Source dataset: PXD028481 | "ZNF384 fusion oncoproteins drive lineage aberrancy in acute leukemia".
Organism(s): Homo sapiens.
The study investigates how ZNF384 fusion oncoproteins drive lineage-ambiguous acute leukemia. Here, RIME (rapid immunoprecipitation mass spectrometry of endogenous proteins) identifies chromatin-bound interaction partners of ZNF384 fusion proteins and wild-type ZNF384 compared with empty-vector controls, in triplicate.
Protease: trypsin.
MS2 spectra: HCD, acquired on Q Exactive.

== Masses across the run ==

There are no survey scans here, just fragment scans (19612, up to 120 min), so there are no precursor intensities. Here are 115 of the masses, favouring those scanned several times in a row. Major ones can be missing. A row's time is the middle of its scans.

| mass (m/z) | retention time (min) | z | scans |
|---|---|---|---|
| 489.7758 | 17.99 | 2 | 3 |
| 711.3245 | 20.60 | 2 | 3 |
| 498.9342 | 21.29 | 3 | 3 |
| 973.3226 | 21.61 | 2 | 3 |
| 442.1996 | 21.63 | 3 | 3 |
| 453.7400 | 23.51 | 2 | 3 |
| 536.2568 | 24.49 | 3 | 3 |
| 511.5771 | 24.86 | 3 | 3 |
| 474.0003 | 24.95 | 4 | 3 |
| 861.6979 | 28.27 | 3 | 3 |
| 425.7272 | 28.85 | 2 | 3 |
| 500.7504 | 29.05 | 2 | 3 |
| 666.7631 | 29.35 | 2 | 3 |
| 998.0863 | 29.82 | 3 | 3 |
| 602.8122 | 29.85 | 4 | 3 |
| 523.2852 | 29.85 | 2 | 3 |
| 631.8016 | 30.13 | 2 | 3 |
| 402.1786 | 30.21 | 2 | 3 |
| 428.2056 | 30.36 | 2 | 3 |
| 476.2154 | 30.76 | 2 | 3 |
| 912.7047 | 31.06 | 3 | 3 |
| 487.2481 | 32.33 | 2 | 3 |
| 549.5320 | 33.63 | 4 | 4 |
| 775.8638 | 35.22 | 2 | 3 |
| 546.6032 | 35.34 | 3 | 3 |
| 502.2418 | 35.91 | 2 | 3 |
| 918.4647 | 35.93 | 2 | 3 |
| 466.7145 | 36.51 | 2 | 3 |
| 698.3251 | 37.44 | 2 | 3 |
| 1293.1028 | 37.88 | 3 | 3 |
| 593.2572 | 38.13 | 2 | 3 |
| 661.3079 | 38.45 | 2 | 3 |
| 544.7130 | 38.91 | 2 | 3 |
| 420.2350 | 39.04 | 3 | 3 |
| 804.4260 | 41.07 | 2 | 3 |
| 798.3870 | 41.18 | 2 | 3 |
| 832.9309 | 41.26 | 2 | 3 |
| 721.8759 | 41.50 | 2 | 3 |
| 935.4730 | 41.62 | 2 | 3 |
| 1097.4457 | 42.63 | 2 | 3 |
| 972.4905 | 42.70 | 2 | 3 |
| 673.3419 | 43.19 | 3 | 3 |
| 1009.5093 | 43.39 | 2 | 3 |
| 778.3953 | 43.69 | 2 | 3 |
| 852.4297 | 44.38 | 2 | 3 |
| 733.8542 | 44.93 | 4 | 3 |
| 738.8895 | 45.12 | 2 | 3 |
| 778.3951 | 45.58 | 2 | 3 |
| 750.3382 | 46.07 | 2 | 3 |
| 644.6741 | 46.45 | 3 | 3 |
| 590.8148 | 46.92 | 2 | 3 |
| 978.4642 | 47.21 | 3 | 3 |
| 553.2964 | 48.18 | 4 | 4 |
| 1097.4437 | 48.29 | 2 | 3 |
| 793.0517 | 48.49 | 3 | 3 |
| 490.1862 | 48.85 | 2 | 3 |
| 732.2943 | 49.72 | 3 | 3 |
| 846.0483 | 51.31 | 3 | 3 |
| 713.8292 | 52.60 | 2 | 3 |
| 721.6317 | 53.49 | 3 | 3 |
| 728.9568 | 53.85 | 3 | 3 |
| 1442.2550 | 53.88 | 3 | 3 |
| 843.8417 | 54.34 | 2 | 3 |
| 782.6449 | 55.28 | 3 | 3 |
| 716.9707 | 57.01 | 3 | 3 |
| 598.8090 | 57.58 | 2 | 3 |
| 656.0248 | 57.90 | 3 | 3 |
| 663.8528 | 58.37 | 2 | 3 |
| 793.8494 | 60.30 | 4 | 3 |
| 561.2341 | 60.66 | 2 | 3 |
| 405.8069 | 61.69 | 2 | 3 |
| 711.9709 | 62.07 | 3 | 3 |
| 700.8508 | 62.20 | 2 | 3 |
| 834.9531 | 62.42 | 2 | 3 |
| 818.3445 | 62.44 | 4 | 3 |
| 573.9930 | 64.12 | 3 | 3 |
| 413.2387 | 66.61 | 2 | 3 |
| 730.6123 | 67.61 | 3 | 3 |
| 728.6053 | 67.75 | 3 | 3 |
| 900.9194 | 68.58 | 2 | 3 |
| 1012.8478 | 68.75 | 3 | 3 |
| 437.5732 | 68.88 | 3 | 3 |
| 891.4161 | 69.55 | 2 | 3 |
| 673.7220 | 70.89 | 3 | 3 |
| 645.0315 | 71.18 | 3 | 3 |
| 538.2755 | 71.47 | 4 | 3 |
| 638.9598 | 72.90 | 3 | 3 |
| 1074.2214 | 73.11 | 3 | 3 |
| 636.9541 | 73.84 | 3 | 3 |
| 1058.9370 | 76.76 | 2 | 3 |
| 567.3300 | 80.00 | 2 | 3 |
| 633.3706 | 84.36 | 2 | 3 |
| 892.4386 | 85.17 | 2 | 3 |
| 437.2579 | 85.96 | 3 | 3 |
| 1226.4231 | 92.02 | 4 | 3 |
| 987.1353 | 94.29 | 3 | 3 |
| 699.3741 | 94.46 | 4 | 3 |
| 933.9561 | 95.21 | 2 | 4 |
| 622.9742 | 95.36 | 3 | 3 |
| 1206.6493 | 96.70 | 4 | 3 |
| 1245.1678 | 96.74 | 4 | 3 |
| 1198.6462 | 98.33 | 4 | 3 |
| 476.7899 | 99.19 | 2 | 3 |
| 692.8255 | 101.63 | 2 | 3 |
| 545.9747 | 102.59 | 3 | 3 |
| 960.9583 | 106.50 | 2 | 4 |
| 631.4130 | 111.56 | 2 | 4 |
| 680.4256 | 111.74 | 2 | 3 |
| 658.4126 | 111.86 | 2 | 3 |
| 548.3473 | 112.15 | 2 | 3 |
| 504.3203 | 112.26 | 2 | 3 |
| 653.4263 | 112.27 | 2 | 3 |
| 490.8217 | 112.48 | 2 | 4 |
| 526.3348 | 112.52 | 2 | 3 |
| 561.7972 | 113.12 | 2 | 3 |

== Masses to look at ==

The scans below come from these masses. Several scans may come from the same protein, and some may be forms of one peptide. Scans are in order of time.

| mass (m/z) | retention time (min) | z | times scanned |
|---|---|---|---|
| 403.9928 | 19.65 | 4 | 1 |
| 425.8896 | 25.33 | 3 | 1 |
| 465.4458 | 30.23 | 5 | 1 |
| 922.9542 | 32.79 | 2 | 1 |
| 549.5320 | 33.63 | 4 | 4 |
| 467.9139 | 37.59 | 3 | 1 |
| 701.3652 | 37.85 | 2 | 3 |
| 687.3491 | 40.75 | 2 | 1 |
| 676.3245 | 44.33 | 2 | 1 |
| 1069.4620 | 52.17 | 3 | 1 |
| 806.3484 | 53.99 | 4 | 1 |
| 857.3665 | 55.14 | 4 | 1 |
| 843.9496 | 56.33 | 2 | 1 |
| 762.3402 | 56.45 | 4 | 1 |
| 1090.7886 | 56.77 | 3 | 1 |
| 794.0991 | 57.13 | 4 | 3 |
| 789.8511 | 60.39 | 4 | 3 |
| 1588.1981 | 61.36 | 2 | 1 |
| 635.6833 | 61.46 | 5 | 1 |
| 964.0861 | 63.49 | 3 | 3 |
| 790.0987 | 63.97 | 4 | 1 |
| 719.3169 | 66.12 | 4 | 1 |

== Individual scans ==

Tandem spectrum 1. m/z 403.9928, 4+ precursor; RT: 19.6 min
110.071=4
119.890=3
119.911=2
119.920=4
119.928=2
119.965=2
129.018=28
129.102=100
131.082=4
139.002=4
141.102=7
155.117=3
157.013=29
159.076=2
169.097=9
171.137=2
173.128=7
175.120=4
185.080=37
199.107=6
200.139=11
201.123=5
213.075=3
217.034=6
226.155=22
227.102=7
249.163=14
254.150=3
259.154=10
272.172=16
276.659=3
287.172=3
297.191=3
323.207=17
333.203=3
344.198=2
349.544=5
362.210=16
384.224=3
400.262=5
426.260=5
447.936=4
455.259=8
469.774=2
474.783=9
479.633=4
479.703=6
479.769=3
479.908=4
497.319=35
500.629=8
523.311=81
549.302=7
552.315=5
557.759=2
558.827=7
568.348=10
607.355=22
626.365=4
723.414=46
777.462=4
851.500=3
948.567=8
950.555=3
Assignment: LSAKPAPPKPEPKPR, highly likely
Protein: High mobility group nucleosome-binding domain-containing protein 3 (HMGN3, Q15651)
Labelled peaks: 131.082 internal SA-CO, 141.102 internal PA-CO, 159.076 internal SA, 169.097 internal PA, 173.128 a2, 175.120 y1, 199.107 internal PE-CO, 200.139 internal AK, 201.123 b2, 226.155 internal KP, 227.102 internal PE, 249.163 y4 2+, 254.150 b3-H2O, 272.172 y2, 287.172 internal SAK, 297.191 internal AKP, 323.207 internal PPK, 333.203 b7 2+, 362.210 y6 2+, 384.224 internal SAKP, 400.262 b4, 426.260 y7 2+, 447.936 b13 3+, 474.783 y8 2+, 497.319 y4, 500.629 y14 3+, 523.311 y9 2+, 549.302 internal PPKPE, 558.827 b11 2+, 568.348 b6, 607.355 b12 2+, 626.365 y5, 723.414 y6, 851.500 y7, 948.567 y8

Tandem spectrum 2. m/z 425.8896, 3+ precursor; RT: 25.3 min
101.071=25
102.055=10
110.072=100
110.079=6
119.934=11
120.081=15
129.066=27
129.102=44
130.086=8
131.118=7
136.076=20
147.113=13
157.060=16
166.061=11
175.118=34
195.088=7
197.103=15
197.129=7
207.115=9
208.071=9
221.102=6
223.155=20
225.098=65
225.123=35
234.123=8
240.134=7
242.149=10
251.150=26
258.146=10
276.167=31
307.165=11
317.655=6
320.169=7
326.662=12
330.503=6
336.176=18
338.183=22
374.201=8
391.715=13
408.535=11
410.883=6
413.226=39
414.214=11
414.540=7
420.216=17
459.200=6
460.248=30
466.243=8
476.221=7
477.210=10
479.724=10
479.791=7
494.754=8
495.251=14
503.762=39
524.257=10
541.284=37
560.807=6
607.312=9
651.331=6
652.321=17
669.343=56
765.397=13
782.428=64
Assignment: [+27.9949]-QLSHLQQHTR, more likely than not; or QLS[+27.9949]HLQQHTR, less likely
The peaks do not settle the modification site.
Protein: Zinc finger protein 384 (ZNF384, Q8TF68) (or a close relative)
Labelled peaks (first sequence): 101.071 Imm-Q, 110.072 Imm-H, 129.066 a1, 157.060 b1, 175.118 y1, 197.103 internal SH-CO, 207.115 y3 2+, 223.155 internal HL-CO, 225.098 internal SH, 242.149 a2, 251.150 internal HL, 276.167 y2, 307.165 y7 3+, 320.169 internal LSH-H2O, 326.662 y5-NH3 2+, 336.176 y8 3+, 338.183 internal LSH, 391.715 y6 2+, 413.226 y3, 420.216 precursor-NH3 3+, 460.248 y7 2+, 466.243 internal SHLQ, 476.221 b4-H2O, 477.210 b4-NH3, 494.754 y8-H2O 2+, 495.251 y8-NH3 2+, 503.762 y8 2+, 524.257 y4-NH3, 541.284 y4, 607.312 b5, 651.331 y5-H2O, 652.321 y5-NH3, 669.343 y5, 765.397 y6-NH3, 782.428 y6

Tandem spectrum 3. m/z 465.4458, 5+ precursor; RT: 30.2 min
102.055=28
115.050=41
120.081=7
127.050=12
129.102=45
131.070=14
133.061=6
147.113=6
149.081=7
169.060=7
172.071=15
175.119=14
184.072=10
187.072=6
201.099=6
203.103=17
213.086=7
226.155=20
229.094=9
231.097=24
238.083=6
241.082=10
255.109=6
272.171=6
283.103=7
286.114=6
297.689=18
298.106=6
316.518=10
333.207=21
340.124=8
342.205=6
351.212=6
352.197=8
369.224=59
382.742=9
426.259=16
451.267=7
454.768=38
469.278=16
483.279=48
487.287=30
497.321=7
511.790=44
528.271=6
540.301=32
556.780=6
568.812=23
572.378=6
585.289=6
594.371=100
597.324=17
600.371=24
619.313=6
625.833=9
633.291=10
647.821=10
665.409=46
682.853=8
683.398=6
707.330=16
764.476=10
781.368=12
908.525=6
Assignment: KVASTLTEEGGGGGGGGGSVAPKPPR, almost certain
Protein: Zinc finger protein 384 (ZNF384, Q8TF68)
Labelled peaks: 102.055 Imm-E, 115.050 internal GG, 169.060 internal EG-H2O, 172.071 internal GGG, 175.119 y1, 187.072 internal EG, 203.103 internal TE-CO, 213.086 internal TE-H2O, 226.155 internal PK, 229.094 internal GGGG, 231.097 internal TE, 272.171 y2, 297.689 y5 2+, 333.207 y6 2+, 342.205 b7-H2O 2+, 351.212 b7 2+, 352.197 y3-NH3, 369.224 y3, 382.742 y7 2+, 426.259 y8 2+, 454.768 y9 2+, 469.278 b5-H2O, 483.279 y10 2+, 487.287 b5, 497.321 y4, 511.790 y11 2+, 528.271 b11-H2O 2+, 540.301 y12 2+, 556.780 b12-H2O 2+, 568.812 y13 2+, 572.378 a6, 585.289 b13-H2O 2+, 594.371 y5, 597.324 y14 2+, 600.371 b6, 625.833 y15 2+, 665.409 y6, 682.853 y17 2+, 764.476 y7, 908.525 y9

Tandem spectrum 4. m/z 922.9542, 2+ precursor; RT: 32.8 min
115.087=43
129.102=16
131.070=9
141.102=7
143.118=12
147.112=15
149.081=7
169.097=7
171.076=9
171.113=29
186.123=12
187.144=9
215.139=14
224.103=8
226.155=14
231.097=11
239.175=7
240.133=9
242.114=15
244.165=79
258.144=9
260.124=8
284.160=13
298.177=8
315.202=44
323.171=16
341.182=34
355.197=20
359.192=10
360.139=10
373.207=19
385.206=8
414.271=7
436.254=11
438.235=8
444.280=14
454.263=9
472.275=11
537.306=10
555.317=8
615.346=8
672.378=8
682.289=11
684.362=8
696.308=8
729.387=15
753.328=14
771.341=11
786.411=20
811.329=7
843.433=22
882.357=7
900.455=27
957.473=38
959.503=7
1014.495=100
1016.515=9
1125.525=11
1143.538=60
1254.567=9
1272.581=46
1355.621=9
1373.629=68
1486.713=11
Assignment: VASTLTEEGGGGGGGGGSVAPK, almost certain
Protein: Zinc finger protein 384 (ZNF384, Q8TF68)
Labelled peaks: 129.102 y1-H2O, 141.102 internal AP-CO, 143.118 a2, 147.112 y1, 169.097 internal AP, 171.113 b2, 187.144 internal TL-CO, 215.139 internal TL, 226.155 y2-H2O, 231.097 internal TE, 240.133 b3-H2O, 242.114 internal AST-H2O, 244.165 y2, 258.144 b3, 260.124 internal AST, 298.177 y3-NH3, 315.202 y3, 341.182 b4-H2O, 355.197 internal SVAP, 359.192 b4, 360.139 internal TEE, 373.207 internal ASTL, 414.271 y4, 444.280 a5, 454.263 b5-H2O, 472.275 b5, 555.317 b6-H2O, 615.346 y7, 684.362 b7-H2O, 729.387 y9, 786.411 y10, 843.433 y11, 900.455 y12, 957.473 y13, 1014.495 y14, 1125.525 y15-H2O, 1143.538 y15, 1254.567 y16-H2O, 1272.581 y16, 1355.621 y17-H2O, 1373.629 y17, 1486.713 y18

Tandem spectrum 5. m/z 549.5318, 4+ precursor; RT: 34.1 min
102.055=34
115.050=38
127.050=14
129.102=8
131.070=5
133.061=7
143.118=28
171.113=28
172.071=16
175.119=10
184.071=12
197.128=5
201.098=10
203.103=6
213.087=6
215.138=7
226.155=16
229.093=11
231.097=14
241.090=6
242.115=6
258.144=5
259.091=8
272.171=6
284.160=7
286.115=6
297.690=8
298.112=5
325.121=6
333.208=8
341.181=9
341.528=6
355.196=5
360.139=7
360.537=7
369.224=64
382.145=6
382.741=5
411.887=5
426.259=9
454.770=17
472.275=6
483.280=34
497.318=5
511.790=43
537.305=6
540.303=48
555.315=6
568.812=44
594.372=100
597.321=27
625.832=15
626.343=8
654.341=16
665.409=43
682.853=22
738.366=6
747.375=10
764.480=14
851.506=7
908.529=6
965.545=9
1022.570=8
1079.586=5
Relative to scan 3, the neutral mass is about 128.09 Da lighter. Recurring here: that scan's y9 2+, y10 2+, y11 2+, y12 2+, y13 2+, y14 2+, y15 2+ and y17 2+. Moved by the same mass: that scan's b6 to 472.275 (b5 here).
Assignment: VASTLTEEGGGGGGGGGSVAPKPPR, almost certain
Protein: Zinc finger protein 384 (ZNF384, Q8TF68)
Labelled peaks: 102.055 Imm-E, 115.050 internal GG, 143.118 a2, 171.113 b2, 172.071 internal GGG, 175.119 y1, 197.128 internal TL-H2O, 203.103 internal TE-CO, 213.087 internal TE-H2O, 215.138 internal TL, 226.155 internal PK, 229.093 internal GGGG, 231.097 internal TE, 258.144 b3, 259.091 internal EE, 272.171 y2, 297.690 y5 2+, 333.208 y6 2+, 341.181 b4-H2O, 341.528 y11 3+, 355.196 internal SVAP, 360.139 internal TEE, 360.537 y12 3+, 369.224 y3, 382.741 y7 2+, 426.259 y8 2+, 454.770 y9 2+, 472.275 b5, 483.280 y10 2+, 497.318 y4, 511.790 y11 2+, 540.303 y12 2+, 555.315 b6-H2O, 568.812 y13 2+, 594.372 y5, 597.321 y14 2+, 625.832 y15 2+, 654.341 y16 2+, 665.409 y6, 682.853 y17 2+, 738.366 y18-H2O 2+, 747.375 y18 2+, 764.480 y7, 851.506 y8, 908.529 y9, 965.545 y10, 1022.570 y11, 1079.586 y12

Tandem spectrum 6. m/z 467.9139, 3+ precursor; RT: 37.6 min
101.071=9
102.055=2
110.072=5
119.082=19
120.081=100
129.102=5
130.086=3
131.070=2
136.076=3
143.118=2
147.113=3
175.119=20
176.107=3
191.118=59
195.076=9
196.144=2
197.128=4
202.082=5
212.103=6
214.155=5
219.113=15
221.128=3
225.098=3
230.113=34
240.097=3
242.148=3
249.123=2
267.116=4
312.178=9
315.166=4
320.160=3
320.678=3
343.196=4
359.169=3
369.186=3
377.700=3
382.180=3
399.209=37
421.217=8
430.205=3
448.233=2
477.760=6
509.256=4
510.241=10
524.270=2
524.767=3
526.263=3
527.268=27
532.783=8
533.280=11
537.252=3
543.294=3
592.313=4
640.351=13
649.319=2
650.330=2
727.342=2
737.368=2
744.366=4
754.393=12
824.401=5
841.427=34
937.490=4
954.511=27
Assignment: AFTQLSNLQSHR, almost certain
Protein: Zinc finger protein 384 (ZNF384, Q8TF68)
Labelled peaks: 101.071 Imm-Q, 110.072 Imm-H, 120.081 Imm-F, 175.119 y1, 191.118 a2, 202.082 internal SN, 212.103 internal TQ-H2O, 214.155 internal QL-CO, 219.113 b2, 221.128 internal FT-CO, 225.098 internal SH, 230.113 internal TQ, 242.148 internal QL, 249.123 internal FT, 312.178 y2, 315.166 internal LSN, 320.160 b3, 320.678 y5 2+, 343.196 internal TQL, 369.186 y6-NH3 2+, 377.700 y6 2+, 382.180 y3-NH3, 399.209 y3, 421.217 y7 2+, 430.205 b4-H2O, 477.760 y8 2+, 509.256 y4-H2O, 510.241 y4-NH3, 527.268 y4, 532.783 y9-H2O 2+, 533.280 y9-NH3 2+, 543.294 b5-H2O, 592.313 y10 2+, 640.351 y5, 737.368 y6-NH3, 744.366 b7-H2O, 754.393 y6, 824.401 y7-NH3, 841.427 y7, 937.490 y8-NH3, 954.511 y8

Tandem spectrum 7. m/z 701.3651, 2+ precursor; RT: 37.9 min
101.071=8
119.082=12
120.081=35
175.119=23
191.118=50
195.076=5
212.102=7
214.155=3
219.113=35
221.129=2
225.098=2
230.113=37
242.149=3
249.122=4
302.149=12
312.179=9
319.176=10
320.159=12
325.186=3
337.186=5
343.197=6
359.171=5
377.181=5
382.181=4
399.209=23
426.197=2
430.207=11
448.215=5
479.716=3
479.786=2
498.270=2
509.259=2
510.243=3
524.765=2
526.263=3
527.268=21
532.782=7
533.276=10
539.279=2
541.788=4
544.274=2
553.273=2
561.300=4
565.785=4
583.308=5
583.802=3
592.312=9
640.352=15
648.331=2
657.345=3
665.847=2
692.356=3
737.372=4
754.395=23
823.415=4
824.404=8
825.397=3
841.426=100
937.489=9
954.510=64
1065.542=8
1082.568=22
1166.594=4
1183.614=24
Same neutral mass as scan 6, in a different charge state and at about the same time. Recurring here: scan 6's y2, y3, y4, y5, y6, y7, y8 and y10 2+.
Assignment: AFTQLSNLQSHR, almost certain
Protein: Zinc finger protein 384 (ZNF384, Q8TF68)
Labelled peaks: 101.071 Imm-Q, 120.081 Imm-F, 175.119 y1, 191.118 a2, 212.102 internal TQ-H2O, 214.155 internal QL-CO, 219.113 b2, 221.129 internal FT-CO, 225.098 internal SH, 230.113 internal TQ, 242.149 internal QL, 249.122 internal FT, 302.149 b3-H2O, 312.179 y2, 320.159 b3, 325.186 internal TQL-H2O, 343.197 internal TQL, 359.171 internal FTQ-H2O, 377.181 internal FTQ, 382.181 y3-NH3, 399.209 y3, 430.207 b4-H2O, 448.215 b4, 509.259 y4-H2O, 510.243 y4-NH3, 527.268 y4, 532.782 y9-H2O 2+, 533.276 y9-NH3 2+, 541.788 y9 2+, 544.274 b5-NH3, 561.300 b5, 583.308 y10-H2O 2+, 583.802 y10-NH3 2+, 592.312 y10 2+, 640.352 y5, 648.331 b6, 665.847 y11 2+, 692.356 precursor-H2O 2+, 737.372 y6-NH3, 754.395 y6, 823.415 y7-H2O, 824.404 y7-NH3, 841.426 y7, 937.489 y8-NH3, 954.510 y8, 1065.542 y9-NH3, 1082.568 y9, 1166.594 y10-NH3, 1183.614 y10

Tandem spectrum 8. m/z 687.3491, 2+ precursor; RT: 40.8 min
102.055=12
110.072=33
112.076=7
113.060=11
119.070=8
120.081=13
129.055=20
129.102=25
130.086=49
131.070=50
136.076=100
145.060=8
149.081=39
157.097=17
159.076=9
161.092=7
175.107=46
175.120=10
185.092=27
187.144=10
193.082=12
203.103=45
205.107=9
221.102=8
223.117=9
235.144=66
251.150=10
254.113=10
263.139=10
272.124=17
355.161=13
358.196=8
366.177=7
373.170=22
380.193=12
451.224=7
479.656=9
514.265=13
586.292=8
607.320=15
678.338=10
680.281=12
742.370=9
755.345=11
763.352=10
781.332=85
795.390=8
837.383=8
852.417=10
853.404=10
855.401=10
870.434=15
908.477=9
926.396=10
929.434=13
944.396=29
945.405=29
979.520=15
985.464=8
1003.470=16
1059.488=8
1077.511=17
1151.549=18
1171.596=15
Assignment: TTSTIQVEHLASS, highly likely
Protein: Zinc finger protein 384 (ZNF384, Q8TF68)
Labelled peaks: 102.055 Imm-E, 110.072 Imm-H, 175.107 a2, 185.092 b2-H2O, 193.082 y2, 203.103 b2, 272.124 b3-H2O, 366.177 internal VEH, 373.170 b4-H2O, 380.193 internal EHL, 514.265 y5, 586.292 y11 2+, 678.338 precursor-H2O 2+, 742.370 y7, 852.417 y8-H2O, 853.404 y8-NH3, 870.434 y8, 1171.596 y11

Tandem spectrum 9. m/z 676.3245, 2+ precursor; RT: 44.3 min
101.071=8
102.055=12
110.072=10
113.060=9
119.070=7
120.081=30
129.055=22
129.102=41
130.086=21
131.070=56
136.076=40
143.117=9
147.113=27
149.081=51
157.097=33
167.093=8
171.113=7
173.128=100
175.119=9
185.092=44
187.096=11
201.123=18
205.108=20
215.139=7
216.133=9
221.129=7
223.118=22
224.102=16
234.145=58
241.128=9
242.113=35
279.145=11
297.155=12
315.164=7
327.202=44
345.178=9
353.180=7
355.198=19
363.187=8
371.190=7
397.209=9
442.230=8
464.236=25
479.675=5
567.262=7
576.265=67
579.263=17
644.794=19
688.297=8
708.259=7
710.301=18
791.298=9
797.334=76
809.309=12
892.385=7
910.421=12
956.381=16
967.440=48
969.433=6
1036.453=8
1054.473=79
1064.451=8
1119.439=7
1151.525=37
Assignment: SLPSGISMDTESK, almost certain
Protein: Zinc finger protein 384 (ZNF384, Q8TF68)
Labelled peaks: 102.055 Imm-E, 129.102 y1-H2O, 130.086 y1-NH3, 143.117 internal GI-CO, 147.113 y1, 157.097 internal PS-CO, 171.113 internal GI, 173.128 a2, 185.092 internal PS, 201.123 b2, 216.133 y2-H2O, 224.102 internal PSG-H2O, 234.145 y2, 242.113 internal PSG, 345.178 y3-H2O, 355.198 internal LPSG, 363.187 y3, 442.230 b5, 464.236 y4, 567.262 y11-H2O 2+, 576.265 y11 2+, 579.263 y5, 710.301 y6, 797.334 y7, 910.421 y8, 967.440 y9, 1036.453 y10-H2O, 1054.473 y10, 1151.525 y11

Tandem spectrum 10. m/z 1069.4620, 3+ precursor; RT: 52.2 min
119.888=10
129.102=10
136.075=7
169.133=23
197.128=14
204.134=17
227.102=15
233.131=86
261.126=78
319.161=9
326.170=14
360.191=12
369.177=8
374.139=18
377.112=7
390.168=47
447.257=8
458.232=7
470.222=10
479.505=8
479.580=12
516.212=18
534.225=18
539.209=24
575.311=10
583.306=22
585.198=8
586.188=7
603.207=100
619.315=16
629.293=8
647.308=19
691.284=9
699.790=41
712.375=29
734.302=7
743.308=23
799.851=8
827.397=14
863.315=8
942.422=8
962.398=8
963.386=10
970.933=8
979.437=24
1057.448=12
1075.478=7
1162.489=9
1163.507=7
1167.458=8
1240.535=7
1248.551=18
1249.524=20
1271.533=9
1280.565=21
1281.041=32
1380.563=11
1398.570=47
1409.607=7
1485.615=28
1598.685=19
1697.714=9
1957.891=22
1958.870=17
Assignment: M[+15.9949]LESGLPEM[+15.9949]NDPYVLSPEDDDDHQKDGK, almost certain
Protein: Zinc finger protein 384 (ZNF384, Q8TF68)
Labelled peaks: 129.102 y1-H2O, 136.075 Imm-Y, 197.128 b2-CH4SO, 204.134 y2, 227.102 internal PE, 233.131 a2, 261.126 b2, 319.161 y3, 326.170 b3-CH4SO, 360.191 internal PYV, 374.139 internal PEM[+15.9949], 377.112 internal M[+15.9949]ND, 390.168 b3, 447.257 y4, 470.222 b5-CH4SO, 516.212 b5-H2O, 534.225 b5, 575.311 y5, 583.306 b6-CH4SO, 603.207 internal PEM[+15.9949]ND, 619.315 a6, 629.293 b6-H2O, 647.308 b6, 691.284 y12-NH3 2+, 699.790 y12 2+, 712.375 y6, 734.302 y13-H2O 2+, 743.308 y13 2+, 799.851 y14 2+, 827.397 y7, 942.422 y8, 970.933 y17-NH3 2+, 979.437 y17 2+, 1057.448 y9, 1249.524 b11, 1271.533 y22-H2O 2+, 1280.565 y22 2+, 1380.563 b24 2+, 1398.570 y12, 1485.615 y13, 1598.685 y14, 1957.891 y17

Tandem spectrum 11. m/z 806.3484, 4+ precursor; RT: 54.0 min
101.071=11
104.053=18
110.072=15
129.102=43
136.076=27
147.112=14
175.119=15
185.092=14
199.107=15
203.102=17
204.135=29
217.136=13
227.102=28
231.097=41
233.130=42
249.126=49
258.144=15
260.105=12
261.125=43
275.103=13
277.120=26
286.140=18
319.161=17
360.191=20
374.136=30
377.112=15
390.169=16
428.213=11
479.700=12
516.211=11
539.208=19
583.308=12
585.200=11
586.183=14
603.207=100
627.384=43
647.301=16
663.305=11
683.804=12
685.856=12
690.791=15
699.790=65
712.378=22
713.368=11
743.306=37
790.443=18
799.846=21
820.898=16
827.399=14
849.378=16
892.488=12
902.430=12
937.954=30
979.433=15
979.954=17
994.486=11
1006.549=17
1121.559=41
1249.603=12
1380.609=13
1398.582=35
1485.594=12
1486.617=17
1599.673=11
Assignment: M[+31.9898]LESGLPEM[+15.9949]NDPYVLSPEDDDDHQKDGK, less likely
Protein: Zinc finger protein 384 (ZNF384, Q8TF68), if the peptide is right
Labelled peaks: 101.071 Imm-Q, 104.053 Imm-M, 110.072 Imm-H, 129.102 y1-H2O, 136.076 Imm-Y, 147.112 y1, 204.135 y2, 249.126 a2, 258.144 internal SGL, 277.120 b2, 319.161 y3, 360.191 internal PYV, 374.136 internal PEM[+15.9949], 377.112 internal M[+15.9949]ND, 603.207 internal PEM[+15.9949]ND, 663.305 b6, 690.791 y12-H2O 2+, 699.790 y12 2+, 712.378 y6, 743.306 y13 2+, 799.846 y14 2+, 827.399 y7, 849.378 y15 2+, 979.433 y17 2+, 1398.582 y12, 1485.594 y13

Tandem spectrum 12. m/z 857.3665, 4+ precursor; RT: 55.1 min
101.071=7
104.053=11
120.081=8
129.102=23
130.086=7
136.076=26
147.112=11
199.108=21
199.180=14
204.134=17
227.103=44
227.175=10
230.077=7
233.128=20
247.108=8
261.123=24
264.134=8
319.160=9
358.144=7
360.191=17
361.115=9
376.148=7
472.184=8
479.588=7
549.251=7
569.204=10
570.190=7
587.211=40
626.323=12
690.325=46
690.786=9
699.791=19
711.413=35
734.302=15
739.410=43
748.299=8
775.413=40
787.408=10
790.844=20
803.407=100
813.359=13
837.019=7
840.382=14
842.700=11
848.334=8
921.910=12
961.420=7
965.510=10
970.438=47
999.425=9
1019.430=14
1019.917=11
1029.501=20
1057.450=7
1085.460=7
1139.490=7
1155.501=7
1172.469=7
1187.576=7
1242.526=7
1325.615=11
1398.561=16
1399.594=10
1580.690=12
Against scan 10, the neutral mass is about 220.07 Da heavier. The peaks in common include scan 10's y2, y3, y9, y12 and y12 2+.
Assignment: RM[+15.9949]LESGLPEMNDPYVLS[+79.9663]PEDDDDHQKDGK, almost certain
Protein: Zinc finger protein 384 (ZNF384, Q8TF68)
Labelled peaks: 101.071 Imm-Q, 104.053 Imm-M, 129.102 y1-H2O, 130.086 y1-NH3, 136.076 Imm-Y, 147.112 y1, 199.108 internal PE-CO, 204.134 y2, 227.103 internal PE, 230.077 internal ND, 233.128 internal PY-CO, 261.123 internal PY, 319.160 y3, 358.144 internal PEM, 360.191 internal PYV, 361.115 internal MND, 376.148 internal DPY, 472.184 internal PEMN, 587.211 internal PEMND, 626.323 b6-CH4SO, 690.325 b6, 690.786 y12-H2O 2+, 699.791 y12 2+, 734.302 y13-H3PO4 2+, 739.410 b7-CH4SO, 775.413 a7, 790.844 y14-H3PO4 2+, 803.407 b7, 840.382 y15-H3PO4 2+, 921.910 y16-H3PO4 2+, 965.510 b9-CH4SO, 970.438 y17-H3PO4 2+, 1019.430 y17 2+, 1029.501 b9, 1057.450 y9, 1172.469 y10, 1325.615 b12-CH4SO, 1398.561 y12, 1580.690 y14-H3PO4

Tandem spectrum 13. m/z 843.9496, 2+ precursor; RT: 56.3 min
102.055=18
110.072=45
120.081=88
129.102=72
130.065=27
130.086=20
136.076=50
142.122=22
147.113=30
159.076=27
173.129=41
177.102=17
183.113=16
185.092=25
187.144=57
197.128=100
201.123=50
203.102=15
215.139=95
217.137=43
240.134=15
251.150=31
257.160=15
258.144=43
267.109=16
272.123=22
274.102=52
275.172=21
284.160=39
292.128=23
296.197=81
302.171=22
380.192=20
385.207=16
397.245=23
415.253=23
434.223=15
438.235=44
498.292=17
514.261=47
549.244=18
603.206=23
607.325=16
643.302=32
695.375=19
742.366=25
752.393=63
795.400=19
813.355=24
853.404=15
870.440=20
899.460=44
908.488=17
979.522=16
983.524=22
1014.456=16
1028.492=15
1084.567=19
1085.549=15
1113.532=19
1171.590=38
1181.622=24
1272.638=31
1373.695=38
Compared with scan 8, this peptide measures about 313.20 Da heavier. Shared peaks include that scan's y5, y7, y8 and y11.
Assignment: LTVTTSTIQVEHLASS, almost certain
Protein: Zinc finger protein 384 (ZNF384, Q8TF68)
Labelled peaks: 102.055 Imm-E, 110.072 Imm-H, 187.144 a2, 197.128 b2-H2O, 215.139 b2, 284.160 internal TVT-H2O, 296.197 b3-H2O, 302.171 internal TVT, 380.192 internal EHL, 397.245 b4-H2O, 415.253 b4, 498.292 b5-H2O, 514.261 y5, 643.302 y6, 742.366 y7, 853.404 y8-NH3, 870.440 y8, 983.524 y9, 1084.567 y10, 1171.590 y11, 1272.638 y12, 1373.695 y13

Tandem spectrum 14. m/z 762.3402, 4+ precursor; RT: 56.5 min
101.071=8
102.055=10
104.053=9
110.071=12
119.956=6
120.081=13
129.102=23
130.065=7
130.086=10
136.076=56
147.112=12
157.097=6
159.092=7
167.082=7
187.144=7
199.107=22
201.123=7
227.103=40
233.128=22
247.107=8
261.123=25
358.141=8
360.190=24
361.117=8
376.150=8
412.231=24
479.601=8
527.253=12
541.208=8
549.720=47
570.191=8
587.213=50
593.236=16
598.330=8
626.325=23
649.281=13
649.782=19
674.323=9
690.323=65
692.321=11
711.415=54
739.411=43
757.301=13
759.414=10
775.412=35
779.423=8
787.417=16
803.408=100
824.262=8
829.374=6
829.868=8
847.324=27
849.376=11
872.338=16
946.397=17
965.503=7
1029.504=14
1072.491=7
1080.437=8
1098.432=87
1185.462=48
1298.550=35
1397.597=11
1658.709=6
Against scan 12, this peptide measures about 380.11 Da lighter. The peaks in common include that scan's b6, b7, b9 and y1. Shifted by that mass, divided by the ion's charge: that scan's y17 2+ to 829.374 (y14 2+ here).
Assignment: RM[+15.9949]LESGLPEMNDPYVLSPEDDDDHQK, almost certain
Protein: Zinc finger protein 384 (ZNF384, Q8TF68)
Labelled peaks: 101.071 Imm-Q, 102.055 Imm-E, 104.053 Imm-M, 110.071 Imm-H, 129.102 y1-H2O, 130.086 y1-NH3, 136.076 Imm-Y, 147.112 y1, 199.107 internal PE-CO, 201.123 internal LS, 227.103 internal PE, 233.128 internal PY-CO, 261.123 internal PY, 358.141 internal PEM, 360.190 internal PYV, 361.117 internal MND, 376.150 internal DPY, 412.231 y3, 527.253 y4, 541.208 y9-NH3 2+, 549.720 y9 2+, 587.213 internal PEMND, 593.236 y10 2+, 626.325 b6-CH4SO, 649.782 y11 2+, 690.323 b6, 739.411 b7-CH4SO, 775.412 a7, 803.408 b7, 829.374 y14 2+, 872.338 y7, 965.503 b9-CH4SO, 1029.504 b9, 1098.432 y9, 1185.462 y10, 1298.550 y11

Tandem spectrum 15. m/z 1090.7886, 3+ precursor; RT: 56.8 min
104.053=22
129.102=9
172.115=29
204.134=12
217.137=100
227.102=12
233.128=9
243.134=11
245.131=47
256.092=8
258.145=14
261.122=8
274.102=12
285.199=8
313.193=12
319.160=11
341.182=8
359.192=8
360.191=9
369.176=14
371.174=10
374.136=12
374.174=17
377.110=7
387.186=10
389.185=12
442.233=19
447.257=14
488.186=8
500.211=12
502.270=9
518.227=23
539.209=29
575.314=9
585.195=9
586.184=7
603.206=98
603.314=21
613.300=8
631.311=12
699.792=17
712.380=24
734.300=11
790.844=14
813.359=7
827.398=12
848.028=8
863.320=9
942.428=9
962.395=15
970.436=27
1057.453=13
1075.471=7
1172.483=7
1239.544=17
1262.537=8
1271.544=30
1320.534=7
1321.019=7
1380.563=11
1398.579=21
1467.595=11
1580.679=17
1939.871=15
Compared with scan 10, the neutral mass is about 63.98 Da heavier. Shared peaks include scan 10's y4, y5, y6, y7, y8, y9, y12 and y12 2+.
Assignment: MLESGLPEM[+15.9949]NDPYVLS[+79.9663]PEDDDDHQKDGK, almost certain
Protein: Zinc finger protein 384 (ZNF384, Q8TF68)
Labelled peaks: 104.053 Imm-M, 129.102 y1-H2O, 204.134 y2, 217.137 a2, 227.102 internal PE, 233.128 internal PY-CO, 243.134 internal LE, 245.131 b2, 256.092 internal ESG-H2O, 258.145 internal SGL, 261.122 internal PY, 274.102 internal ESG, 319.160 y3, 360.191 internal PYV, 374.136 internal PEM[+15.9949], 374.174 b3, 377.110 internal M[+15.9949]ND, 387.186 internal LESG, 447.257 y4, 500.211 b5-H2O, 518.227 b5, 575.314 y5, 603.206 internal PEM[+15.9949]ND, 603.314 a6, 613.300 b6-H2O, 631.311 b6, 699.792 y12 2+, 712.380 y6, 734.300 y13-H3PO4 2+, 790.844 y14-H3PO4 2+, 827.398 y7, 942.428 y8, 970.436 y17-H3PO4 2+, 1057.453 y9, 1172.483 y10, 1271.544 y22-H3PO4 2+, 1320.534 y22 2+, 1380.563 y12-H2O, 1398.579 y12, 1467.595 y13-H3PO4, 1580.679 y14-H3PO4, 1939.871 y17-H3PO4

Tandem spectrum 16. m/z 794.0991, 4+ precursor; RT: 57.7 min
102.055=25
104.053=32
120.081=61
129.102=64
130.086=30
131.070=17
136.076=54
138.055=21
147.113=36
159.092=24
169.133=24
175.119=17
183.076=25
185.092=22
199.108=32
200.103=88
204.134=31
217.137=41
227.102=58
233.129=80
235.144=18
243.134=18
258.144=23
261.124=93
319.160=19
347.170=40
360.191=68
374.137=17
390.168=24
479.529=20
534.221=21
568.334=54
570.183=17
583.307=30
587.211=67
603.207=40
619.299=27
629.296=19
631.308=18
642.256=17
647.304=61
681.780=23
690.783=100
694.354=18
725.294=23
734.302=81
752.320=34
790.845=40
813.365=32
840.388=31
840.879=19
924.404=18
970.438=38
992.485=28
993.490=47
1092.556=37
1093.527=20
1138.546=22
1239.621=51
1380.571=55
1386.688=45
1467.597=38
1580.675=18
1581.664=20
Assignment: M[+15.9949]LESGLPEMNDPYVLSPEDDDDHQ[-17.0265]KDGK, less likely; or M[+15.9949]LESGLPEMN[-17.0265]DPYVLSPEDDDDHQKDGK, less likely
The peaks do not settle the modification site.
Protein: Zinc finger protein 384 (ZNF384, Q8TF68), if the peptide is right
Labelled peaks (first sequence): 102.055 Imm-E, 104.053 Imm-M, 129.102 y1-H2O, 130.086 y1-NH3, 136.076 Imm-Y, 147.113 y1, 204.134 y2, 233.129 a2, 258.144 internal SGL, 261.124 b2, 319.160 y3, 360.191 internal PYV, 390.168 b3, 534.221 b5, 583.307 b6-CH4SO, 587.211 internal PEMND, 629.296 b6-H2O, 647.304 b6, 1581.664 y14

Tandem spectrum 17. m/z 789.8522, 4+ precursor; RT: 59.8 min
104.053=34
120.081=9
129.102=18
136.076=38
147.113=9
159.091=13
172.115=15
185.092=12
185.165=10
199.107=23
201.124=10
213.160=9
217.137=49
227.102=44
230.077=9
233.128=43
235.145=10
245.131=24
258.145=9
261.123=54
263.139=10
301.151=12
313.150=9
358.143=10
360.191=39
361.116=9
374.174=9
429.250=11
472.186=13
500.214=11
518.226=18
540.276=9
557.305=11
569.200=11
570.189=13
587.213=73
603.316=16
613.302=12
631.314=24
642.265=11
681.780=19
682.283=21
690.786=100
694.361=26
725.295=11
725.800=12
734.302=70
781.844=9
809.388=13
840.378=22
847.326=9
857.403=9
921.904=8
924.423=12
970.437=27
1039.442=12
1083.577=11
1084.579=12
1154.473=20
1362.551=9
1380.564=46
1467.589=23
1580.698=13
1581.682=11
Relative to scan 15, this peptide measures about 113.96 Da lighter. Shared peaks include scan 15's b2, b3, b5 and b6.
Assignment: MLESGLPEMNDPYVLSPEDDDDHQKD[-18.0106]GK, highly likely
Protein: Zinc finger protein 384 (ZNF384, Q8TF68)
Labelled peaks: 104.053 Imm-M, 129.102 y1-H2O, 136.076 Imm-Y, 147.113 y1, 185.092 internal SP, 185.165 internal VL-CO, 199.107 internal PE-CO, 201.124 internal LS, 213.160 internal VL, 217.137 a2, 227.102 internal PE, 230.077 internal ND, 233.128 internal PY-CO, 235.145 internal YV-CO, 245.131 b2, 258.145 internal SGL, 261.123 internal PY, 263.139 internal YV, 301.151 y3, 358.143 internal PEM, 360.191 internal PYV, 361.116 internal MND, 374.174 b3, 429.250 y4, 472.186 internal PEMN, 500.214 b5-H2O, 518.226 b5, 540.276 y5-NH3, 557.305 y5, 587.213 internal PEMND, 603.316 a6, 613.302 b6-H2O, 631.314 b6, 642.265 y11 2+, 681.780 y12-H2O 2+, 682.283 y12-H2O 2+ M+1, 690.786 y12 2+, 694.361 y6, 725.295 y13-H2O 2+, 725.800 y13-H2O 2+ M+1, 734.302 y13 2+, 781.844 y14-H2O 2+, 809.388 y7, 840.378 y15 2+, 857.403 b8, 921.904 y16 2+, 924.423 y8, 970.437 y17 2+, 1039.442 y9, 1154.473 y10, 1362.551 y12-H2O, 1380.564 y12, 1467.589 y13

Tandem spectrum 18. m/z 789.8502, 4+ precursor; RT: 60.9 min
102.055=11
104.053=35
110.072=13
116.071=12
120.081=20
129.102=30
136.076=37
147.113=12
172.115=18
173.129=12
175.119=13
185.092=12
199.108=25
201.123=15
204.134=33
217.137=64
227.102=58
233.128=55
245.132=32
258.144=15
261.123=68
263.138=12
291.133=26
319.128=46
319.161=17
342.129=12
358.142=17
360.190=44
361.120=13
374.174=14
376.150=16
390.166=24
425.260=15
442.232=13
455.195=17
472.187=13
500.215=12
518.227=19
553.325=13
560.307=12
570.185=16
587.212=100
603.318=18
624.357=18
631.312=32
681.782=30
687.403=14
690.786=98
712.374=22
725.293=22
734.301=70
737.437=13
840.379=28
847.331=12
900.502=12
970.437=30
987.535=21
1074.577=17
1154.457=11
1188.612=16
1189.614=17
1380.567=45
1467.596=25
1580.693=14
Assignment: MLESGLPEMNDPYVLSPED[-18.0106]DDDHQKDGK, less likely; or MLESGLPEMNDPYVLSPEDDD[-18.0106]DHQKDGK, less likely; or MLESGLPEMNDPYVLSPEDD[-18.0106]DDHQKDGK, less likely; or MLESGLPEMNDPYVLSPEDDDD[-18.0106]HQKDGK, less likely
The peaks do not settle the modification site.
Protein: Zinc finger protein 384 (ZNF384, Q8TF68)
Labelled peaks (first sequence): 102.055 Imm-E, 104.053 Imm-M, 110.072 Imm-H, 129.102 y1-H2O, 136.076 Imm-Y, 147.113 y1, 173.129 internal LS-CO, 185.092 internal SP, 199.108 internal PE-CO, 201.123 internal LS, 204.134 y2, 217.137 a2, 227.102 internal PE, 233.128 internal PY-CO, 245.132 b2, 258.144 internal SGL, 261.123 internal PY, 263.138 internal YV, 319.161 y3, 358.142 internal PEM, 360.190 internal PYV, 361.120 internal MND, 374.174 b3, 376.150 internal DPY, 472.187 internal PEMN, 500.215 b5-H2O, 518.227 b5, 560.307 internal PYVLS, 587.212 internal PEMND, 603.318 a6, 631.312 b6, 681.782 y12-H2O 2+, 690.786 y12 2+, 712.374 y6, 725.293 y13-H2O 2+, 734.301 y13 2+, 840.379 y15 2+, 970.437 y17 2+, 1380.567 y12, 1467.596 y13, 1580.693 y14

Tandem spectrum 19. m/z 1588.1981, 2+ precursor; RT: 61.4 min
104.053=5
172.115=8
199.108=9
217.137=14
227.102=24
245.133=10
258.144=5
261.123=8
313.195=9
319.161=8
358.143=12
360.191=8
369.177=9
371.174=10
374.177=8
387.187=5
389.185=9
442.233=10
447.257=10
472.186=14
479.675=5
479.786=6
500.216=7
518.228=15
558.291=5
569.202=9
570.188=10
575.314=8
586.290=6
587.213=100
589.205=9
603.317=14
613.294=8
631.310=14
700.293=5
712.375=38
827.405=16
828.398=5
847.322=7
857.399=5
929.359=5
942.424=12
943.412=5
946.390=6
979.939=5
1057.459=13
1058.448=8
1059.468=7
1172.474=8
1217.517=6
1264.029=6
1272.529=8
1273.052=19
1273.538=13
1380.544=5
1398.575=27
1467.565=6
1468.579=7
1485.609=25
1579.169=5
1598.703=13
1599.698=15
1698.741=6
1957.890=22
Assignment: MLESGLPEMNDPYVLSPEDDDDHQKDGK picked at isotope +1, almost certain
Protein: Zinc finger protein 384 (ZNF384, Q8TF68)
Labelled peaks: 104.053 Imm-M, 199.108 internal PE-CO, 217.137 a2, 227.102 internal PE, 245.133 b2, 258.144 internal SGL, 261.123 internal PY, 319.161 y3, 358.143 internal PEM, 360.191 internal PYV, 374.177 b3, 387.187 internal LESG, 447.257 y4, 472.186 internal PEMN, 500.216 b5-H2O, 518.228 b5, 558.291 y5-NH3, 575.314 y5, 587.213 internal PEMND, 603.317 a6, 613.294 b6-H2O, 631.310 b6, 712.375 y6, 827.405 y7, 857.399 b8, 942.424 y8, 1057.459 y9, 1172.474 y10, 1217.517 b11, 1264.029 y22-NH3 2+, 1272.529 y22 2+, 1380.544 y12-H2O, 1398.575 y12, 1468.579 y13-NH3, 1485.609 y13, 1579.169 precursor-NH3 2+, 1598.703 y14, 1599.698 y14 M+1, 1957.890 y17

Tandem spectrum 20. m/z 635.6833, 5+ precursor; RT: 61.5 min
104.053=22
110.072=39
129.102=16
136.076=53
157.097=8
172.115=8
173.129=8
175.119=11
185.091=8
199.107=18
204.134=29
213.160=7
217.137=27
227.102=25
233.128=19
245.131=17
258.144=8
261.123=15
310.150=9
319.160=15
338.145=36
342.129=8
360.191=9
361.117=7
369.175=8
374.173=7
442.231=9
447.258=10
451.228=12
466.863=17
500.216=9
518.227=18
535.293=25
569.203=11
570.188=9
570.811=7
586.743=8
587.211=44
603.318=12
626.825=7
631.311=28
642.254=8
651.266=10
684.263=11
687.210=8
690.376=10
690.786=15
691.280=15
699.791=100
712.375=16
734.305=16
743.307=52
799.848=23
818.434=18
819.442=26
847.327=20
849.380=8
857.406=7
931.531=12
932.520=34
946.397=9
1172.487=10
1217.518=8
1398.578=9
Compared with scan 17, this peptide measures about 18.00 Da heavier. Recurring here: scan 17's b2, b3, b5, b6 and b8. Shifted by that mass, divided by the ion's charge: that scan's y3 to 319.160, y4 to 447.258, y6 to 712.375, y10 to 1172.487, y11 2+ to 651.266.
Assignment: MLESGLPEMNDPYVLSPEDDDDHQKDGK, almost certain
Protein: Zinc finger protein 384 (ZNF384, Q8TF68)
Labelled peaks: 104.053 Imm-M, 110.072 Imm-H, 129.102 y1-H2O, 136.076 Imm-Y, 157.097 internal SP-CO, 185.091 internal SP, 199.107 internal PE-CO, 204.134 y2, 213.160 internal VL, 217.137 a2, 227.102 internal PE, 233.128 internal PY-CO, 245.131 b2, 258.144 internal SGL, 261.123 internal PY, 319.160 y3, 342.129 internal PED, 360.191 internal PYV, 361.117 internal MND, 374.173 b3, 447.258 y4, 466.863 y12 3+, 500.216 b5-H2O, 518.227 b5, 586.743 y10 2+, 587.211 internal PEMND, 603.318 a6, 631.311 b6, 642.254 y11-H2O 2+, 651.266 y11 2+, 684.263 internal PEMNDP, 687.210 internal PEDDDD, 690.786 y12-H2O 2+, 691.280 y12-NH3 2+, 699.791 y12 2+, 712.375 y6, 734.305 y13-H2O 2+, 743.307 y13 2+, 799.848 y14 2+, 849.380 y15 2+, 857.406 b8, 1172.487 y10, 1217.518 b11, 1398.578 y12

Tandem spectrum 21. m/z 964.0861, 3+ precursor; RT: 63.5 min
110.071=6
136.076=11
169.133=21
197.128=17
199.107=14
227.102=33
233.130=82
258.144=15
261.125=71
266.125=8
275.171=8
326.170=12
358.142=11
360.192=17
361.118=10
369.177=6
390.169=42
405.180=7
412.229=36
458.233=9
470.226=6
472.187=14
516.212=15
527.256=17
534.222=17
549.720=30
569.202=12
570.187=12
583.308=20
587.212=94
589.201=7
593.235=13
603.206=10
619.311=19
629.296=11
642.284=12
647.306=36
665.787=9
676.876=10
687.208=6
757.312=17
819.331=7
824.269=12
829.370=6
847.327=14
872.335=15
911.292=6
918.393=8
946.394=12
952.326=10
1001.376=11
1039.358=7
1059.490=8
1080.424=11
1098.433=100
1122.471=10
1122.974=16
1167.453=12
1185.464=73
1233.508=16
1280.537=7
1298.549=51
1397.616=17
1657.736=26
Compared with scan 14, this peptide measures about 156.10 Da lighter. The peaks in common include that scan's y4, y7, y9, y9 2+, y10, y10 2+, y11 and y14 2+. Shifted by that mass: that scan's b6 to 534.222 (b5 here), b7 to 647.306 (b6 here).
Assignment: M[+15.9949]LESGLPEMNDPYVLSPEDDDDHQK, almost certain
Protein: Zinc finger protein 384 (ZNF384, Q8TF68)
Labelled peaks: 110.071 Imm-H, 136.076 Imm-Y, 197.128 b2-CH4SO, 199.107 internal PE-CO, 227.102 internal PE, 233.130 a2, 258.144 y2-NH3, 261.125 b2, 266.125 internal HQ, 275.171 y2, 326.170 b3-CH4SO, 358.142 internal PEM, 360.192 internal PYV, 361.118 internal MND, 390.169 b3, 412.229 y3, 470.226 b5-CH4SO, 472.187 internal PEMN, 516.212 b5-H2O, 527.256 y4, 534.222 b5, 549.720 y9 2+, 583.308 b6-CH4SO, 587.212 internal PEMND, 593.235 y10 2+, 619.311 a6, 629.296 b6-H2O, 642.284 y5, 647.306 b6, 687.208 internal PEDDDD, 757.312 y6, 829.370 y14 2+, 872.335 y7, 1001.376 y8, 1080.424 y9-H2O, 1098.433 y9, 1122.471 y19 2+, 1122.974 y19 2+ M+1, 1167.453 y10-H2O, 1185.464 y10, 1233.508 b11, 1280.537 y11-H2O, 1298.549 y11, 1397.616 y12, 1657.736 y14

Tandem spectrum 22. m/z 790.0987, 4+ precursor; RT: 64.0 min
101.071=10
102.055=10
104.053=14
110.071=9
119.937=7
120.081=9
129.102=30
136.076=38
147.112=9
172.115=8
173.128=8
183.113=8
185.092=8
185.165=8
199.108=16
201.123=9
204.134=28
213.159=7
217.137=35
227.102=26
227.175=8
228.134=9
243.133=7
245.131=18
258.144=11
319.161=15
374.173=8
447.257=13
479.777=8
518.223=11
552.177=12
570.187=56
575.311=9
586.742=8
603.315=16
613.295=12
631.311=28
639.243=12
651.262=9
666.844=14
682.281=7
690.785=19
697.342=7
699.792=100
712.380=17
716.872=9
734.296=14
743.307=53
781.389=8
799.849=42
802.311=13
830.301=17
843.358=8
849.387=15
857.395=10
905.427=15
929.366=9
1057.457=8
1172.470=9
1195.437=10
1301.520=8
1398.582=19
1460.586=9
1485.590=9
Relative to scan 20, the neutral mass is about 17.01 Da lighter. The peaks in common include scan 20's y10, y10 2+, y11 2+, y12, y12 2+, y13 2+, y14 2+ and y15 2+.
Assignment: MLESGLPEMN[-17.0265]DPYVLSPEDDDDHQKDGK, more likely than not
Protein: Zinc finger protein 384 (ZNF384, Q8TF68), if the peptide is right
Labelled peaks: 101.071 Imm-Q, 102.055 Imm-E, 104.053 Imm-M, 110.071 Imm-H, 129.102 y1-H2O, 136.076 Imm-Y, 147.112 y1, 173.128 internal LS-CO, 183.113 internal LS-H2O, 185.092 internal SP, 185.165 internal VL-CO, 199.108 internal PE-CO, 201.123 internal LS, 204.134 y2, 213.159 internal VL, 217.137 a2, 227.102 internal PE, 243.133 internal LE, 245.131 b2, 258.144 internal SGL, 319.161 y3, 374.173 b3, 447.257 y4, 518.223 b5, 570.187 internal PEMN[-17.0265]D, 575.311 y5, 586.742 y10 2+, 603.315 a6, 613.295 b6-H2O, 631.311 b6, 651.262 y11 2+, 690.785 y12-H2O 2+, 699.792 y12 2+, 712.380 y6, 734.296 y13-H2O 2+, 743.307 y13 2+, 799.849 y14 2+, 849.387 y15 2+, 857.395 b8, 1057.457 y9, 1172.470 y10, 1301.520 y11, 1398.582 y12, 1460.586 b13, 1485.590 y13

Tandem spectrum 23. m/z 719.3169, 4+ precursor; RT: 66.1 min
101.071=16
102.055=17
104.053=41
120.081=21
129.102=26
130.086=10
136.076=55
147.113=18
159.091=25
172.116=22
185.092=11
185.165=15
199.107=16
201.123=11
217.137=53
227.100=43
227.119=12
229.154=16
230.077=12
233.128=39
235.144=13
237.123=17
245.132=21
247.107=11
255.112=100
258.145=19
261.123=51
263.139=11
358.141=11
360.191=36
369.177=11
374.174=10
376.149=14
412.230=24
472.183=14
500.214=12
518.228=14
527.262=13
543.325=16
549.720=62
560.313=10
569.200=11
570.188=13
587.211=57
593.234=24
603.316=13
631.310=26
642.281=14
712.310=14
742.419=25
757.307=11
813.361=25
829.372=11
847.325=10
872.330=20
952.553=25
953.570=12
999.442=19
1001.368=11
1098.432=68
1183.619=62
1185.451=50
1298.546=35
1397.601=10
Compared with scan 21, this peptide measures about 16.00 Da lighter. Recurring here: scan 21's y8, y9, y9 2+, y10, y10 2+, y11, y12 and y14 2+. Shifted by that mass: scan 21's b2 to 245.132, b3 to 374.174, b5 to 518.228, b6 to 631.310.
Assignment: MLESGLPEMNDPYVLSPEDDDDHQK, almost certain
Protein: Zinc finger protein 384 (ZNF384, Q8TF68)
Labelled peaks: 101.071 Imm-Q, 102.055 Imm-E, 104.053 Imm-M, 129.102 y1-H2O, 130.086 y1-NH3, 136.076 Imm-Y, 147.113 y1, 185.092 internal SP, 199.107 internal PE-CO, 201.123 internal LS, 217.137 a2, 227.100 internal PE, 227.119 b2-H2O, 230.077 internal ND, 233.128 internal PY-CO, 235.144 internal YV-CO, 245.132 b2, 258.145 y2-NH3, 261.123 internal PY, 263.139 internal YV, 358.141 internal PEM, 360.191 internal PYV, 374.174 b3, 376.149 internal DPY, 412.230 y3, 472.183 internal PEMN, 500.214 b5-H2O, 518.228 b5, 527.262 y4, 549.720 y9 2+, 587.211 internal PEMND, 593.234 y10 2+, 603.316 a6, 631.310 b6, 642.281 y5, 757.307 y6, 829.372 y14 2+, 872.330 y7, 1001.368 y8, 1098.432 y9, 1185.451 y10, 1298.546 y11, 1397.601 y12

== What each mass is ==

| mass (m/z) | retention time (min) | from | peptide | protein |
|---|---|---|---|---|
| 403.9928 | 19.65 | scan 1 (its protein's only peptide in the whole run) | LSAKPAPPKPEPKPR | HMGN3 (rests on one peptide) |
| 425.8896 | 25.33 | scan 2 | [+27.9949]-QLSHLQQHTR (site uncertain) | ZNF384 (or a close relative) |
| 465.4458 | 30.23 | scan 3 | KVASTLTEEGGGGGGGGGSVAPKPPR | ZNF384 |
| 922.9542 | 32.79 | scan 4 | VASTLTEEGGGGGGGGGSVAPK | ZNF384 |
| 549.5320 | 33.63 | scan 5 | VASTLTEEGGGGGGGGGSVAPKPPR | ZNF384 |
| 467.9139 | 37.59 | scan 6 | AFTQLSNLQSHR | ZNF384 |
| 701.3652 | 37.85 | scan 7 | AFTQLSNLQSHR | ZNF384 |
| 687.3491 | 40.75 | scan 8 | TTSTIQVEHLASS | ZNF384 |
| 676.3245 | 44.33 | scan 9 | SLPSGISMDTESK | ZNF384 |
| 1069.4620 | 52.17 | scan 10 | M[+15.9949]LESGLPEM[+15.9949]NDPYVLSPEDDDDHQKDGK | ZNF384 |
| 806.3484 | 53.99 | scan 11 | M[+31.9898]LESGLPEM[+15.9949]NDPYVLSPEDDDDHQKDGK (only a guess) | ZNF384, if the peptide is right |
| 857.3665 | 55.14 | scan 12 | RM[+15.9949]LESGLPEMNDPYVLS[+79.9663]PEDDDDHQKDGK | ZNF384 |
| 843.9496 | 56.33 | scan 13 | LTVTTSTIQVEHLASS | ZNF384 |
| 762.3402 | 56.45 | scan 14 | RM[+15.9949]LESGLPEMNDPYVLSPEDDDDHQK | ZNF384 |
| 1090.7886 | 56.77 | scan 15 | MLESGLPEM[+15.9949]NDPYVLS[+79.9663]PEDDDDHQKDGK | ZNF384 |
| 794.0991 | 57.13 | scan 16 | M[+15.9949]LESGLPEMNDPYVLSPEDDDDHQ[-17.0265]KDGK (only a guess) | ZNF384, if the peptide is right |
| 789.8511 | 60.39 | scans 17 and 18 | MLESGLPEMNDPYVLSPEDDDDHQKD[-18.0106]GK | ZNF384 |
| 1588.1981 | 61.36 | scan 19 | MLESGLPEMNDPYVLSPEDDDDHQKDGK picked at isotope +1 | ZNF384 |
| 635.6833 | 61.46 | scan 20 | MLESGLPEMNDPYVLSPEDDDDHQKDGK | ZNF384 |
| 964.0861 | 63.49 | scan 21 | M[+15.9949]LESGLPEMNDPYVLSPEDDDDHQK | ZNF384 |
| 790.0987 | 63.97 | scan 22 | MLESGLPEMN[-17.0265]DPYVLSPEDDDDHQKDGK (uncertain) | ZNF384, if the peptide is right |
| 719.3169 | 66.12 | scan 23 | MLESGLPEMNDPYVLSPEDDDDHQK | ZNF384 |

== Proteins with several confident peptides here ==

- Scans 2, 3, 4, 5, 6, 7, 8, 9, 10, 12, 13, 14, 15, 17, 18, 19, 20, 21 and 23: 12 peptides of Zinc finger protein 384 (ZNF384, Q8TF68). These scans cover residues 60-72, 167-192, 198-226, 295-304, 383-394 and 562-577 of its 577 residues. 1 of the peptides could also come from a close relative. Scans 11, 16 and 22 may belong here too.